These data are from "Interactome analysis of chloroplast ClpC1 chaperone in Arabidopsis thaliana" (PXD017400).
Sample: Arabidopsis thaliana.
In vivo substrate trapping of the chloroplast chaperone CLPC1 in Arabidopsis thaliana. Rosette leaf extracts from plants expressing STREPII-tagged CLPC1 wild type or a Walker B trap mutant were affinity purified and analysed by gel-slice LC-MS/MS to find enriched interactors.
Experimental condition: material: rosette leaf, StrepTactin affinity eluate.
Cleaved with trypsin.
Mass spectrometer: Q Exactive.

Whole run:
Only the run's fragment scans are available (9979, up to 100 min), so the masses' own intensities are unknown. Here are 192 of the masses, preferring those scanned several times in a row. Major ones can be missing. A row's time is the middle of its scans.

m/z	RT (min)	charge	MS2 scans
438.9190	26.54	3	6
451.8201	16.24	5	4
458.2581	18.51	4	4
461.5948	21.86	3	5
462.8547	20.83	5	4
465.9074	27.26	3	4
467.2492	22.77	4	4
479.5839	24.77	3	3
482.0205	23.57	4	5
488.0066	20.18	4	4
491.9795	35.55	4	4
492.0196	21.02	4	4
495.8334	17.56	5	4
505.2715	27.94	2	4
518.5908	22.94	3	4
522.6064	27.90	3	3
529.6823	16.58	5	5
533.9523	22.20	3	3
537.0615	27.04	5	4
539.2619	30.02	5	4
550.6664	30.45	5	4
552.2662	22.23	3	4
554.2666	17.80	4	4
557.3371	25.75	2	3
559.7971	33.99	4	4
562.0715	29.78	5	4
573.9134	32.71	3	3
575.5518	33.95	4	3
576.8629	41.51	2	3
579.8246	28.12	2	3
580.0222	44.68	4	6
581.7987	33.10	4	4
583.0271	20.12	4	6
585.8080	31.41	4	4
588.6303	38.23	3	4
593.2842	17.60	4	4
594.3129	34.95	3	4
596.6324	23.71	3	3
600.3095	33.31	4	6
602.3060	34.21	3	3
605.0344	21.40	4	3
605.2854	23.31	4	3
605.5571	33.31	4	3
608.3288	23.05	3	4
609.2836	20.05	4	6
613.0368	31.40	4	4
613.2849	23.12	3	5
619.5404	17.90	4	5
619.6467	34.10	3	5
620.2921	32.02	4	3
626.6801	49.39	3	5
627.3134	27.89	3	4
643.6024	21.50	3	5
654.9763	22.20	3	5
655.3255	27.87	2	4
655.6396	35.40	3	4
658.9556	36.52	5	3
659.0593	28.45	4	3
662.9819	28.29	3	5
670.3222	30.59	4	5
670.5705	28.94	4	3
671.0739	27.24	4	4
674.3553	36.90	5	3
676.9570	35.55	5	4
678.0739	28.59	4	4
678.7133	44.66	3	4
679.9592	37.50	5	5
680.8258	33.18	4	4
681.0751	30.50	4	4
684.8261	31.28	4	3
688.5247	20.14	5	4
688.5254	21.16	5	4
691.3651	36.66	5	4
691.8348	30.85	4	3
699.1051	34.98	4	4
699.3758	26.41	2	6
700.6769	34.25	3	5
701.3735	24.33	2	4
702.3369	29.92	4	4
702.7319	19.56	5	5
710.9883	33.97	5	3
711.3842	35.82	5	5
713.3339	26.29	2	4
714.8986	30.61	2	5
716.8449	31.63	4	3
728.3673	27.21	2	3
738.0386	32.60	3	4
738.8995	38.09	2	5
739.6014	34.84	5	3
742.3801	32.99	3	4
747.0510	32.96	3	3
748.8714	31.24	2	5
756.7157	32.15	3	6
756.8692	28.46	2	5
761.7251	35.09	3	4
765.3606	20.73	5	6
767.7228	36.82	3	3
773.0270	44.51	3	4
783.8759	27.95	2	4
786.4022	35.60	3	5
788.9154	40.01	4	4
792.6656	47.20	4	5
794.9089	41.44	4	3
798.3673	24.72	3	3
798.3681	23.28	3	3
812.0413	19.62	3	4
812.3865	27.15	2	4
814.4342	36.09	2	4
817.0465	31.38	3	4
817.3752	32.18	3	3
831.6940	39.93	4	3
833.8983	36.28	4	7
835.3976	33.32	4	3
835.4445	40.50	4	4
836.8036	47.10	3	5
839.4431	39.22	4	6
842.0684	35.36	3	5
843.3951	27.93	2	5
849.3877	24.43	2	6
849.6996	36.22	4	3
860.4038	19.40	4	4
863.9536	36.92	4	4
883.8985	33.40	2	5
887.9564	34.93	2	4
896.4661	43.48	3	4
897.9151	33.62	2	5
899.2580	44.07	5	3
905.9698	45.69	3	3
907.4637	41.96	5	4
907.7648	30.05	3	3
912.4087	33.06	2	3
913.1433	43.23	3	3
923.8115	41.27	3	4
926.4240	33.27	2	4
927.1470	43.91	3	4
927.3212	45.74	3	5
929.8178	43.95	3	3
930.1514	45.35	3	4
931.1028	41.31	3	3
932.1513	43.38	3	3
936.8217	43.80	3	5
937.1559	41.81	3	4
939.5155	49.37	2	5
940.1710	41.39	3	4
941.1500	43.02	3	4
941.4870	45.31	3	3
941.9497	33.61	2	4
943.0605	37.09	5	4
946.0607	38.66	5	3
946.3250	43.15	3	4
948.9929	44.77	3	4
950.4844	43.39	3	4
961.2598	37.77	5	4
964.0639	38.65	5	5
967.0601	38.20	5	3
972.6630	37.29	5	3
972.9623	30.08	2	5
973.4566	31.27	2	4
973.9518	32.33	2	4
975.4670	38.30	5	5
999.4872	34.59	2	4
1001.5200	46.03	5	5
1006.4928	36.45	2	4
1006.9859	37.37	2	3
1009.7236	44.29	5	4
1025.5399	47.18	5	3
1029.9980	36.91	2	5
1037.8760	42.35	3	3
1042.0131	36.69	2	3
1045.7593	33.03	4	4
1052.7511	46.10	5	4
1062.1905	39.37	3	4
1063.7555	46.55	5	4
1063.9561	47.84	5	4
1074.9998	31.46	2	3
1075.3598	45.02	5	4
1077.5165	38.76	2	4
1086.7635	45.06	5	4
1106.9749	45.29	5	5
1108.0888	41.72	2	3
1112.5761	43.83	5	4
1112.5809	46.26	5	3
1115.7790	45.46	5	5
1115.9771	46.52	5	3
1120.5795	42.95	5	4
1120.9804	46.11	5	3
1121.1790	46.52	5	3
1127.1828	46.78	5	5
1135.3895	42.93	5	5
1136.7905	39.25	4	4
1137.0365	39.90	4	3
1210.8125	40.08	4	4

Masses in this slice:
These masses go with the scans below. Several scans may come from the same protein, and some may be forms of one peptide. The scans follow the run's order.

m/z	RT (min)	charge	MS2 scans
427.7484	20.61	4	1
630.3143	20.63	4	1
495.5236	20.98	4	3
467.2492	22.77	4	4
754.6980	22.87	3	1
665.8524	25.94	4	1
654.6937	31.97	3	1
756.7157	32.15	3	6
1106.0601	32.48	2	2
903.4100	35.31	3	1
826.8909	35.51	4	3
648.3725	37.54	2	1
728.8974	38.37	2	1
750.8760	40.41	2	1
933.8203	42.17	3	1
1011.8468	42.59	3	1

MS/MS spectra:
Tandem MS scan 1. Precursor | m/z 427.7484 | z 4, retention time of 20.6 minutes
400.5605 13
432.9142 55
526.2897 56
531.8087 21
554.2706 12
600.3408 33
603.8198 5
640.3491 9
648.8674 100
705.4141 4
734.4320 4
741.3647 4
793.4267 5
Ion assignments: 793.4267 [y6] | 531.8087 [y8^2 +LR] | 600.3408 [y9^2 +H] | 400.5605 [y9^3] | 648.8674 [y10^2 +P] | 432.9142 [y10^3] | 705.4141 [y11^2 +I] | 640.3491 [y10-17^2]
Candidates:
1. IQGIPHLRPTEYKR [90%]
Protein: Large ribosomal subunit protein eL34y (RPL34B, Q9FE65)

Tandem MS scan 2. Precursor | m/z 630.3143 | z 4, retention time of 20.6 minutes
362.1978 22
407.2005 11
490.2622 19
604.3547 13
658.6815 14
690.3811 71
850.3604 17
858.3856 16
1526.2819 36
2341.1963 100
Ion assignments: 362.1978 [y3 +SQK] | 490.2622 [y4 +Q] | 690.3811 [y6 +SI] | 858.3856 [b15^2]
Candidates:
1. QKLDVNKETGDNEEDISIQSQK [60%]
Protein: Emb1703 (AXX17_At3g56080, A0A178VIL5), if the peptide is right

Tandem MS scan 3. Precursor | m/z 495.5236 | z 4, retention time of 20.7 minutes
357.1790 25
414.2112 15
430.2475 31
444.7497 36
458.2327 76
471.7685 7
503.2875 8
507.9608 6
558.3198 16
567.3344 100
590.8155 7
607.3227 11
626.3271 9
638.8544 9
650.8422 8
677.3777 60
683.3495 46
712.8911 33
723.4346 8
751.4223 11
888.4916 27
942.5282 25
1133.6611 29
Ion assignments: 1133.6611 [y9] | 567.3344 [y9^2] | 677.3777 [y11^2 +GY] | 712.8911 [y12^2 +A] | 458.2327 [b4] | 626.3271 [b6 +PA] | 683.3495 [b7 +G]
Candidates:
1. RAETPAGYPC(+57.02)IR(+14.02)PIHVK [35%]
Protein: Germin-like protein subfamily 3 member 1 (GLP1, P94040), if the peptide is right

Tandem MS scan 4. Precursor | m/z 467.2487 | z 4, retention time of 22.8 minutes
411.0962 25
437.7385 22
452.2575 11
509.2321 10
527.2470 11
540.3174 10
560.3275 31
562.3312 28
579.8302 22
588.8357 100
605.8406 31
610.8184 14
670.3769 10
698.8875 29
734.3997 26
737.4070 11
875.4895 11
Ion assignments: 540.3174 [y8^2] | 588.8357 [y9^2 +P] | 670.3769 [y10^2 +Y] | 698.8875 [y11^2 +G] | 734.3997 [y12^2 +A] | 527.2470 [b6] | 509.2321 [b6-18]
Candidates:
1. AETPAGYPC(+57.02)IRPIH(+57.02)VK [30%]
2. AETPAGYPC(+57.02)IRPIHVK(+57.02) [5%]
These differ only in where the modification sits.
Protein: Germin-like protein subfamily 3 member 1 (GLP1, P94040), if the peptide is right

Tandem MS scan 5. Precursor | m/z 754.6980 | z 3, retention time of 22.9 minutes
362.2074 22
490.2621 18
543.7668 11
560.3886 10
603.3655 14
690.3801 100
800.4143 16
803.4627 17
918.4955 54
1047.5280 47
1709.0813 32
Ion assignments: 362.2074 [y3 +SQK] | 490.2621 [y4 +Q] | 690.3801 [y6 +SI] | 803.4627 [y7 +I] | 918.4955 [y8 +D] | 1047.5280 [y9 +E] | 800.4143 [b7] | 543.7668 [b10^2 +GDN]
Candidates:
1. LDVNKETGDNEEDISIQSQK [90%]
Protein: Emb1703 (AXX17_At3g56080, A0A178VIL5)

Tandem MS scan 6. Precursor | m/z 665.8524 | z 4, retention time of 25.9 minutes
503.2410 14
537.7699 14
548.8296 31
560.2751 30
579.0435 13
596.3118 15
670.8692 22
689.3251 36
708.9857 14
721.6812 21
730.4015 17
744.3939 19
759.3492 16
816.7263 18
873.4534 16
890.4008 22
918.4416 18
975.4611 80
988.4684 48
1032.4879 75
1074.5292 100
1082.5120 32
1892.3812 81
Ion assignments: 918.4416 [y7] | 975.4611 [y8 +G] | 1074.5292 [y9 +V] | 537.7699 [y9^2] | 548.8296 [b11^2] | 670.8692 [b13^2 +PM(+15.99)] | 744.3939 [b14^2 +F] | 596.3118 [int. PSKDAP]
Candidates:
1. KVVISAPSKDAPM(+15.99)FVVGVNEHEYK [90%]
Protein: Glyceraldehyde-3-phosphate dehydrogenase GAPC2, cytosolic (GAPC2, Q9FX54) (or a close relative)

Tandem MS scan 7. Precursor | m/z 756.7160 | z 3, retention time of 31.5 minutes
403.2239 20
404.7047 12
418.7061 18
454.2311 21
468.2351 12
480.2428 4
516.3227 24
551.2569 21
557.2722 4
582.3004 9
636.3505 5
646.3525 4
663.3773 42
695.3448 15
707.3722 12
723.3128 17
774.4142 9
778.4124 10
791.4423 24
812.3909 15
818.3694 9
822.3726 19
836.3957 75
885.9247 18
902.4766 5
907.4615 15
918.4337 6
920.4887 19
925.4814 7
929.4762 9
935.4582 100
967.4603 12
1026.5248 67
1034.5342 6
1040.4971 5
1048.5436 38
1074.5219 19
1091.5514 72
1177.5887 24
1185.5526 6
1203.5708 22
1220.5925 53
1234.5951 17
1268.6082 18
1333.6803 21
Ion assignments: 403.2239 [y4] | 516.3227 [y5 +I] | 663.3773 [y6 +F] | 791.4423 [y7 +Q] | 920.4887 [y8 +E] | 1034.5342 [y9 +N] | 1091.5514 [y10 +G] | 1220.5925 [y11 +E] | 1333.6803 [y12 +L] | 551.2569 [b5] | 836.3957 [b7 +ID(+57.02)] | 418.7061 [b7^2] | 935.4582 [b8 +V] | 468.2351 [b8^2] | 1048.5436 [b9 +L] | 1177.5887 [b10 +E] | 1234.5951 [b11 +G] | 646.3525 [y6-17] | 774.4142 [y7-17] | 902.4766 [y8-18] | 1074.5219 [y10-17] | 1203.5708 [y11-17] | 907.4615 [y16-18^2] | 1040.4971 [y18-18^2] | 818.3694 [b7-18] | 918.4337 [b8-17]
Candidates:
1. LGEHNID(+57.02)VLEGNEQFINAAK [60%]
2. LGEH(+57.02)NIDVLEGNEQFINAAK [5%]
These differ only in where the modification sits.
Protein: Trypsin (P00761, Sus scrofa), a common contaminant, if the peptide is right

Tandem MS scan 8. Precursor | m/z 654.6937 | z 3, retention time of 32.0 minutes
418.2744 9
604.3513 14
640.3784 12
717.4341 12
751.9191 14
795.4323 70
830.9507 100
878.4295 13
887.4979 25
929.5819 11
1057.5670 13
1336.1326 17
Ion assignments: 418.2744 [y4] | 604.3513 [y5 +W] | 717.4341 [y6 +I] | 929.5819 [y8 +VI] | 751.9191 [y14^2] | 795.4323 [y15^2 +S] | 830.9507 [y16^2 +A] | 887.4979 [y17^2 +I]
Candidates:
1. STIASGSEDGKVIIWTIGK [90%]
Protein: Protein transport protein SEC13 homolog A (SEC13A, Q9SRI1)

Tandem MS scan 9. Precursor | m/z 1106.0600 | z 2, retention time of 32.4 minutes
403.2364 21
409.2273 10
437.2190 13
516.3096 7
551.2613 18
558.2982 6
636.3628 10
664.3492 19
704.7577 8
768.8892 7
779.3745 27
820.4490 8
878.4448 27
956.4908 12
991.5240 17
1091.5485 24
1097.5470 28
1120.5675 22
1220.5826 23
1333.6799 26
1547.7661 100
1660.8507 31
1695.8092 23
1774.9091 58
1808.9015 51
Ion assignments: 403.2364 [y4] | 516.3096 [y5 +I] | 1091.5485 [y10] | 1220.5826 [y11 +E] | 1333.6799 [y12 +L] | 1547.7661 [y14 +DV] | 1660.8507 [y15 +I] | 1774.9091 [y16 +N] | 956.4908 [y17^2 +H] | 437.2190 [b4] | 551.2613 [b5 +N] | 664.3492 [b6 +I] | 779.3745 [b7 +D] | 878.4448 [b8 +V] | 991.5240 [b9 +L] | 1120.5675 [b10 +E] | 1695.8092 [b15] | 1808.9015 [b16 +I] | 1097.5470 [parent-17^2]
Candidates:
1. LGEHNIDVLEGNEQFINAAK [99%]
Protein: Trypsin (P00761, Sus scrofa), a common contaminant

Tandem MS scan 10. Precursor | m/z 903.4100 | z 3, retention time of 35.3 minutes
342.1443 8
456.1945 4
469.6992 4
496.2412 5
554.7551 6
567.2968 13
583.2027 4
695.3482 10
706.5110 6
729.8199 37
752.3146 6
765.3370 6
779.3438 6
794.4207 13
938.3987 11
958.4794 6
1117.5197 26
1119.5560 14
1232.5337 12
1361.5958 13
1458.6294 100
Ion assignments: 567.2968 [y5] | 695.3482 [y6 +Q] | 794.4207 [y7 +V] | 1117.5197 [y9 +C(+57.02)Y] | 1232.5337 [y10 +D] | 1361.5958 [y11 +E] | 1458.6294 [y12 +P] | 729.8199 [y12^2] | 765.3370 [y13^2 +A] | 938.3987 [b8]
Candidates:
1. AENYFNQAVAAAPEDC(+57.02)YVQASYAR [90%]
Protein: Tetratricopeptide repeat (TPR)-like superfamily protein (At5g20190, F4K464)

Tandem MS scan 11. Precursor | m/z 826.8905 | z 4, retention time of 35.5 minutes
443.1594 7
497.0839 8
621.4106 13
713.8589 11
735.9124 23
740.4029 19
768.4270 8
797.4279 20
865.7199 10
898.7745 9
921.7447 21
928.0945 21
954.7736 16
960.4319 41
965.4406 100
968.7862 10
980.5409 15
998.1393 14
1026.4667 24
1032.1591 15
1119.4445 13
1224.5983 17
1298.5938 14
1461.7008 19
Ion assignments: no ion series assigned
Candidates: none found

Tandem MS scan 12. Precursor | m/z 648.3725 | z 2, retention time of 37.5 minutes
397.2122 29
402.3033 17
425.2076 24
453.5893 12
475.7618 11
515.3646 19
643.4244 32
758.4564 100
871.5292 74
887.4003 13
Ion assignments: 515.3646 [y4] | 643.4244 [y5 +Q] | 758.4564 [y6 +D] | 871.5292 [y7 +I] | 425.2076 [b4]
Candidates:
1. (-17.03)-QAEIIDQLVKR [90%]
Protein: COP9 signalosome complex subunit 7 (CSN7, Q94JU3)

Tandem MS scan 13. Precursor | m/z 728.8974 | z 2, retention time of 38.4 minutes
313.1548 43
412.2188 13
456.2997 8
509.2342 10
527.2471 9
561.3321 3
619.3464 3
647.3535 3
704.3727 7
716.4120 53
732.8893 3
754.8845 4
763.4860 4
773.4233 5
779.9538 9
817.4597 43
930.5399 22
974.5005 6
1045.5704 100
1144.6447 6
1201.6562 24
Ion assignments: 456.2997 [y4] | 619.3464 [y5 +Y] | 716.4120 [y6 +P] | 817.4597 [y7 +T] | 930.5399 [y8 +I] | 1045.5704 [y9 +D] | 1144.6447 [y10 +V] | 1201.6562 [y11 +G] | 313.1548 [b3 +(+27.99)-VQG] | 412.2188 [b4 +V] | 527.2471 [b5 +D] | 509.2342 [b5-18]
Candidates:
1. (+27.99)-VQGVDITPYPIAR [90%]
Protein: MD-2-related lipid recognition domain-containing protein / ML domain-containing protein (At3g11780, F4J7G5)

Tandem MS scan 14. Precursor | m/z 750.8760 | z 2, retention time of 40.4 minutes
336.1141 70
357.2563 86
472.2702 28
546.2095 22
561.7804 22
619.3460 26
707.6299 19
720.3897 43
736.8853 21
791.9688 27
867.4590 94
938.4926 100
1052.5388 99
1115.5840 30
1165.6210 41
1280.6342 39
Ion assignments: 357.2563 [y3 +PIK] | 472.2702 [y4 +D] | 619.3460 [y5 +F] | 720.3897 [y6 +T] | 867.4590 [y7 +F] | 938.4926 [y8 +A] | 1052.5388 [y9 +N] | 1165.6210 [y10 +L] | 1280.6342 [y11 +D] | 336.1141 [b3 +GYD] | 546.2095 [b5-17]
Candidates:
1. GYDLNAFTFDPIK [99%]
Protein: Thiamine thiazole synthase, chloroplastic (THI1, Q38814)

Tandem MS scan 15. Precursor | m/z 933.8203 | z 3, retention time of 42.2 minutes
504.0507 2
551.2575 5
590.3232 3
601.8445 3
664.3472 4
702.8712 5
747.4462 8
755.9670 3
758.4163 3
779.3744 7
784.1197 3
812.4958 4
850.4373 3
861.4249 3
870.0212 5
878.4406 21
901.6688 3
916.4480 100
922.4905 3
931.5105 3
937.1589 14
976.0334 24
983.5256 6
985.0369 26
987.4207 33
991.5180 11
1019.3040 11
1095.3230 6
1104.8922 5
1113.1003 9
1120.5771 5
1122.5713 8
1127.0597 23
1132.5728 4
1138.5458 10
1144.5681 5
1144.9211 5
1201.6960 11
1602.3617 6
Ion assignments: no ion series assigned
Candidates: unassigned

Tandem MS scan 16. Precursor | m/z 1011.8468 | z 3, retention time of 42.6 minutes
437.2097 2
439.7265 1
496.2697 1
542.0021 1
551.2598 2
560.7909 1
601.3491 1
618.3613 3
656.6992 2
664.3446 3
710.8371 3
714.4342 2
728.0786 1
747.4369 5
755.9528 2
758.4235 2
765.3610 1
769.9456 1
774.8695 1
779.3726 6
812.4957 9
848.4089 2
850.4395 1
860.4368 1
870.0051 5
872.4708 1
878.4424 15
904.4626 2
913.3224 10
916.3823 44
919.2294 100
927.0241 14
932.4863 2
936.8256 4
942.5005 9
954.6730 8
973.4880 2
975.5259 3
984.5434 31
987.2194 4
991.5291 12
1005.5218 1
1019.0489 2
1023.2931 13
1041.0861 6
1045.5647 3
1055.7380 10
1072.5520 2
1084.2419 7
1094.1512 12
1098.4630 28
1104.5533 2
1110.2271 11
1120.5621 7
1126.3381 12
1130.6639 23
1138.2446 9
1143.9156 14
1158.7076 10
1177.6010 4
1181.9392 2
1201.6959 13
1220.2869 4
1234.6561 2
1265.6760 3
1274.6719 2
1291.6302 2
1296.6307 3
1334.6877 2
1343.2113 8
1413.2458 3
Relative to scan 9, the neutral mass is about 822.41 Da heavier. The peaks in common include that scan's b4, b5, b6, b7, b8, b9 and b10.
Ion assignments: 437.2097 [b4] | 551.2598 [b5 +N] | 664.3446 [b6 +I] | 779.3726 [b7 +D] | 878.4424 [b8 +V] | 439.7265 [b8^2] | 991.5291 [b9 +L] | 496.2697 [b9^2] | 1120.5621 [b10 +E] | 560.7909 [b10^2] | 1177.6010 [b11 +G] | 1291.6302 [b12 +N] | 710.8371 [b13^2 +E] | 774.8695 [b14^2 +Q] | 848.4089 [b15^2 +F] | 860.4368 [b8-18]
Candidates:
1. LGEHNIDVLEGNEQFINAAKIITHPNF [85%]
Protein: Trypsin (P00761, Sus scrofa), a common contaminant

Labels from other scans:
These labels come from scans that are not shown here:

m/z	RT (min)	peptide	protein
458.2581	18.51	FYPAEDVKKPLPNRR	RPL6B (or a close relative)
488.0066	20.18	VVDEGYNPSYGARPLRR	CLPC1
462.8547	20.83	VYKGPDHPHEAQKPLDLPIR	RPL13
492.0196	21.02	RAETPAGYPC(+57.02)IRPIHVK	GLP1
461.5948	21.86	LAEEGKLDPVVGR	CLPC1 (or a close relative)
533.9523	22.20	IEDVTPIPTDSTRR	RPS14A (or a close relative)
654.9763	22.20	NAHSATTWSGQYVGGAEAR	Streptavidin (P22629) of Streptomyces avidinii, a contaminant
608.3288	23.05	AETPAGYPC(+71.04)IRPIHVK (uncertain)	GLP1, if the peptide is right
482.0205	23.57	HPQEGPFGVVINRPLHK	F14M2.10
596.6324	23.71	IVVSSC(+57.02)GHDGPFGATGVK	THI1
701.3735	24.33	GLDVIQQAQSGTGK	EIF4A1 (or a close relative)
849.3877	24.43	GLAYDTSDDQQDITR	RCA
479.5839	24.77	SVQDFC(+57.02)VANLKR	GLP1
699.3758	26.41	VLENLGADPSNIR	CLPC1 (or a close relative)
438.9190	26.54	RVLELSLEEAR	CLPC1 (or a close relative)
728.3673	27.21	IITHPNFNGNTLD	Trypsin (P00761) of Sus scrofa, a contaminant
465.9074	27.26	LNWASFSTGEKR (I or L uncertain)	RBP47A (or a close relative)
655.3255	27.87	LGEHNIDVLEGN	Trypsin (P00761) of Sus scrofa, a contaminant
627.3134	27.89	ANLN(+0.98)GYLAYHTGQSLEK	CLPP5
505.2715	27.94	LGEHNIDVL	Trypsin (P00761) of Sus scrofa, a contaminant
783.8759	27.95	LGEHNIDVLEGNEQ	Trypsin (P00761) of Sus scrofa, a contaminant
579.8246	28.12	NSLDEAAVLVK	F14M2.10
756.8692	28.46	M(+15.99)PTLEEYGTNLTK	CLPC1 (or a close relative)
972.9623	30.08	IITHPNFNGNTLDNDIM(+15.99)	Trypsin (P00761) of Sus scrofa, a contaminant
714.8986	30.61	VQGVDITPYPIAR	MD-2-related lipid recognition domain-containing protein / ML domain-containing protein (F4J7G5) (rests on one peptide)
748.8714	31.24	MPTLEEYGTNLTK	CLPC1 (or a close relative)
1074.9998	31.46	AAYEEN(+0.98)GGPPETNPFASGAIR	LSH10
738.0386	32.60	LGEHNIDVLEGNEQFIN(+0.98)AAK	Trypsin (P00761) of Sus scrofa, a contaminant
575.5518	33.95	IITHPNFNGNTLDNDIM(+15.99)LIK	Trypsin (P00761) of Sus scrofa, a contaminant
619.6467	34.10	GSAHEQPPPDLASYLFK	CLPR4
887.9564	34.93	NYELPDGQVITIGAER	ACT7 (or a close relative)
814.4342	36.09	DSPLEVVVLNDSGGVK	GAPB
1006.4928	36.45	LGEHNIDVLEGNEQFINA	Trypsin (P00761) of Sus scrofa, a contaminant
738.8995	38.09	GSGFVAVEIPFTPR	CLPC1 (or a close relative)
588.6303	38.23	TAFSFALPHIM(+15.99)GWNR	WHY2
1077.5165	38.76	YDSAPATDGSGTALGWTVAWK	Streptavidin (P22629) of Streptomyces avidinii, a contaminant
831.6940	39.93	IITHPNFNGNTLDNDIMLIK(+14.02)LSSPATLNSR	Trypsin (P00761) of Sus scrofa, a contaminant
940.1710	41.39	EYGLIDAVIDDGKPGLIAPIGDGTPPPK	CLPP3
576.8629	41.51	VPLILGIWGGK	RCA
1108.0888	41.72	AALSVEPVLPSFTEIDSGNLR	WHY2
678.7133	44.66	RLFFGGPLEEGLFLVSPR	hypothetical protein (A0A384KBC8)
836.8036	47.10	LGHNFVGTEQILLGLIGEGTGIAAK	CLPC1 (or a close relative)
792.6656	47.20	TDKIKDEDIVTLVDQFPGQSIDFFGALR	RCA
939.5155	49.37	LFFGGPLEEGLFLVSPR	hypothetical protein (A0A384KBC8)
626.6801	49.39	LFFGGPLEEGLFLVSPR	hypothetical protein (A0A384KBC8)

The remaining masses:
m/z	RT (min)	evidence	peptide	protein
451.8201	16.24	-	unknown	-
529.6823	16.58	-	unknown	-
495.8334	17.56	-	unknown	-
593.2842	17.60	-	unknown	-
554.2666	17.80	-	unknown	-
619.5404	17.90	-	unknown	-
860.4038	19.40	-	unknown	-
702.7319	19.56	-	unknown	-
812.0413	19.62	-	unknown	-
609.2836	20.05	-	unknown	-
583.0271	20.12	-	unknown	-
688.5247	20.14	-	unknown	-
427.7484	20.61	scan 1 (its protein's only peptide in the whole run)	IQGIPHLRPTEYKR	RPL34B (rests on one peptide)
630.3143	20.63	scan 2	QKLDVNKETGDNEEDISIQSQK (uncertain)	Emb1703 (A0A178VIL5), if the peptide is right
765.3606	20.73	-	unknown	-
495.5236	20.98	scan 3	RAETPAGYPC(+57.02)IR(+14.02)PIHVK (only a guess)	GLP1, if the peptide is right
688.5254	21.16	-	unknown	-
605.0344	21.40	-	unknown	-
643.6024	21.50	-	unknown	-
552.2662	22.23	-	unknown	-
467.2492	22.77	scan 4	AETPAGYPC(+57.02)IRPIH(+57.02)VK (only a guess)	GLP1, if the peptide is right
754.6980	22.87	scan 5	LDVNKETGDNEEDISIQSQK	Emb1703 (A0A178VIL5)
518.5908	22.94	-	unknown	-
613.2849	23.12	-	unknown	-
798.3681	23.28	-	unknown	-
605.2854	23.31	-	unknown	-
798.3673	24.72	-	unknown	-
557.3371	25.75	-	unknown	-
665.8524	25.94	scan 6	KVVISAPSKDAPM(+15.99)FVVGVNEHEYK	GAPC2 (or a close relative)
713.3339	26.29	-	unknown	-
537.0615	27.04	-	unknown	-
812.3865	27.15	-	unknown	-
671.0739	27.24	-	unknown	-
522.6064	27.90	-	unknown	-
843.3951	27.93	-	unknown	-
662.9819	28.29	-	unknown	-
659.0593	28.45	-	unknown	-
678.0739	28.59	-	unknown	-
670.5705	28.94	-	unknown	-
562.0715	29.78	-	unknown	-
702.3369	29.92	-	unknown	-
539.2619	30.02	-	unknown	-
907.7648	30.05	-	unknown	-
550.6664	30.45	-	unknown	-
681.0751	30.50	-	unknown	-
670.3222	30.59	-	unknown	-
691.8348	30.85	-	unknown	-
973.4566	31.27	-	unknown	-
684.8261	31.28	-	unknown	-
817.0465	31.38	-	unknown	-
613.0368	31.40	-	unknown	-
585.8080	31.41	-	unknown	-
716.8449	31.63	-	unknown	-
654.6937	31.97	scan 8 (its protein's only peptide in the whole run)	STIASGSEDGKVIIWTIGK	SEC13A (rests on one peptide)
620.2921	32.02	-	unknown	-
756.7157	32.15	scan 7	LGEHNID(+57.02)VLEGNEQFINAAK (uncertain)	Trypsin (P00761) of Sus scrofa, a contaminant, if the peptide is right
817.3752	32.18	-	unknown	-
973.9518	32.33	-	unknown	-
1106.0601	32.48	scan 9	LGEHNIDVLEGNEQFINAAK	Trypsin (P00761) of Sus scrofa, a contaminant
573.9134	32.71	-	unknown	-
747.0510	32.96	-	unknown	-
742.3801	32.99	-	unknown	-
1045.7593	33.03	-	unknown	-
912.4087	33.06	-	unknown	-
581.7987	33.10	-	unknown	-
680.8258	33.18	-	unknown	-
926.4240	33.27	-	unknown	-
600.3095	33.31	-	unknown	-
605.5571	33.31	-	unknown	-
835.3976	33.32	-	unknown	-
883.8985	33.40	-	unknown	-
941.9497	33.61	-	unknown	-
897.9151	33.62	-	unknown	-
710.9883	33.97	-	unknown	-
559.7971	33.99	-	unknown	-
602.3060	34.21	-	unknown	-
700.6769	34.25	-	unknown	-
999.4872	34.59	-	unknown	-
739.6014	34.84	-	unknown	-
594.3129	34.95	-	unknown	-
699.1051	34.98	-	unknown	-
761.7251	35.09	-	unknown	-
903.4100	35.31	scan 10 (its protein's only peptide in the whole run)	AENYFNQAVAAAPEDC(+57.02)YVQASYAR	Tetratricopeptide repeat (TPR)-like superfamily protein (F4K464) (rests on one peptide)
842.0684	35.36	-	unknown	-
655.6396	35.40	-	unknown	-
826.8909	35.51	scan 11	unknown	-
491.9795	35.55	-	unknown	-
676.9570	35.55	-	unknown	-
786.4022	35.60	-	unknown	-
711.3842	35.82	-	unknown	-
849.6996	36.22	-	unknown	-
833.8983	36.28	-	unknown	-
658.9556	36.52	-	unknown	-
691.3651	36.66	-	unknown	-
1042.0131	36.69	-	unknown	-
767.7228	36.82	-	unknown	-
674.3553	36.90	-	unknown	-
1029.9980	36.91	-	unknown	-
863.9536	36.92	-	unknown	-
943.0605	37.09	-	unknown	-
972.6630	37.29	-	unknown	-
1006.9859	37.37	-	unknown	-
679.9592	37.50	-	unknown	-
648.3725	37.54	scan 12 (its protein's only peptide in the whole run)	(-17.03)-QAEIIDQLVKR	CSN7 (rests on one peptide)
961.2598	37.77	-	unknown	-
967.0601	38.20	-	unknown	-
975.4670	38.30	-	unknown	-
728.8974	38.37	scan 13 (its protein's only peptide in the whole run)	(+27.99)-VQGVDITPYPIAR	MD-2-related lipid recognition domain-containing protein / ML domain-containing protein (F4J7G5) (rests on one peptide)
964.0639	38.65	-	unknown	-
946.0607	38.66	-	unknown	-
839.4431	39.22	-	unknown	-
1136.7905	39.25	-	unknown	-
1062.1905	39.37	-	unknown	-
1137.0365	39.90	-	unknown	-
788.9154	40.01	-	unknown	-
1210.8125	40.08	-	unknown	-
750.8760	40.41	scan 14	GYDLNAFTFDPIK	THI1
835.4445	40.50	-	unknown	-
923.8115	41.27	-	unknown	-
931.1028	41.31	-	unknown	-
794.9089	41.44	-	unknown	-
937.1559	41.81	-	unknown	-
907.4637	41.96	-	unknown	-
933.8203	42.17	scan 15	unknown	-
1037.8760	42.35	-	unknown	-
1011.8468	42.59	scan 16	LGEHNIDVLEGNEQFINAAKIITHPNF	Trypsin (P00761) of Sus scrofa, a contaminant
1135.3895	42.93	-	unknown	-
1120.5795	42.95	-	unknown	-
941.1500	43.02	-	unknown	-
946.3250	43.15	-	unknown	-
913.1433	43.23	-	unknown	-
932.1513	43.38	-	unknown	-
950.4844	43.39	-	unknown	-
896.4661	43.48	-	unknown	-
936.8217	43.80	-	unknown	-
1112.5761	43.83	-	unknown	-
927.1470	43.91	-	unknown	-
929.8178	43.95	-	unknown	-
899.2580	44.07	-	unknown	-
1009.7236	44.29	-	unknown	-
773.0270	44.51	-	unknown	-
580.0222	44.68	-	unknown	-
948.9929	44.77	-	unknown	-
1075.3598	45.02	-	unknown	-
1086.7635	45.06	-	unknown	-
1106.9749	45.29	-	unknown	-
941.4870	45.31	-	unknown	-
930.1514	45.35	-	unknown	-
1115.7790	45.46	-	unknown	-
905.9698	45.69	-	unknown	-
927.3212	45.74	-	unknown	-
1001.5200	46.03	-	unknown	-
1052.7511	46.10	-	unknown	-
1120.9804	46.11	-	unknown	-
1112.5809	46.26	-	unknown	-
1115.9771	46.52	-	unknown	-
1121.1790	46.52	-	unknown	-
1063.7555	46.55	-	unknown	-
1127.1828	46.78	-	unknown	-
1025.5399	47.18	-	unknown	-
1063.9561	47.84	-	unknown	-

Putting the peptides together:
- Scans 9 and 16: 2 peptides of Trypsin (P00761, Sus scrofa), a common contaminant. These scans cover residues 58-84 of its 231 residues. Scan 7 may belong here too.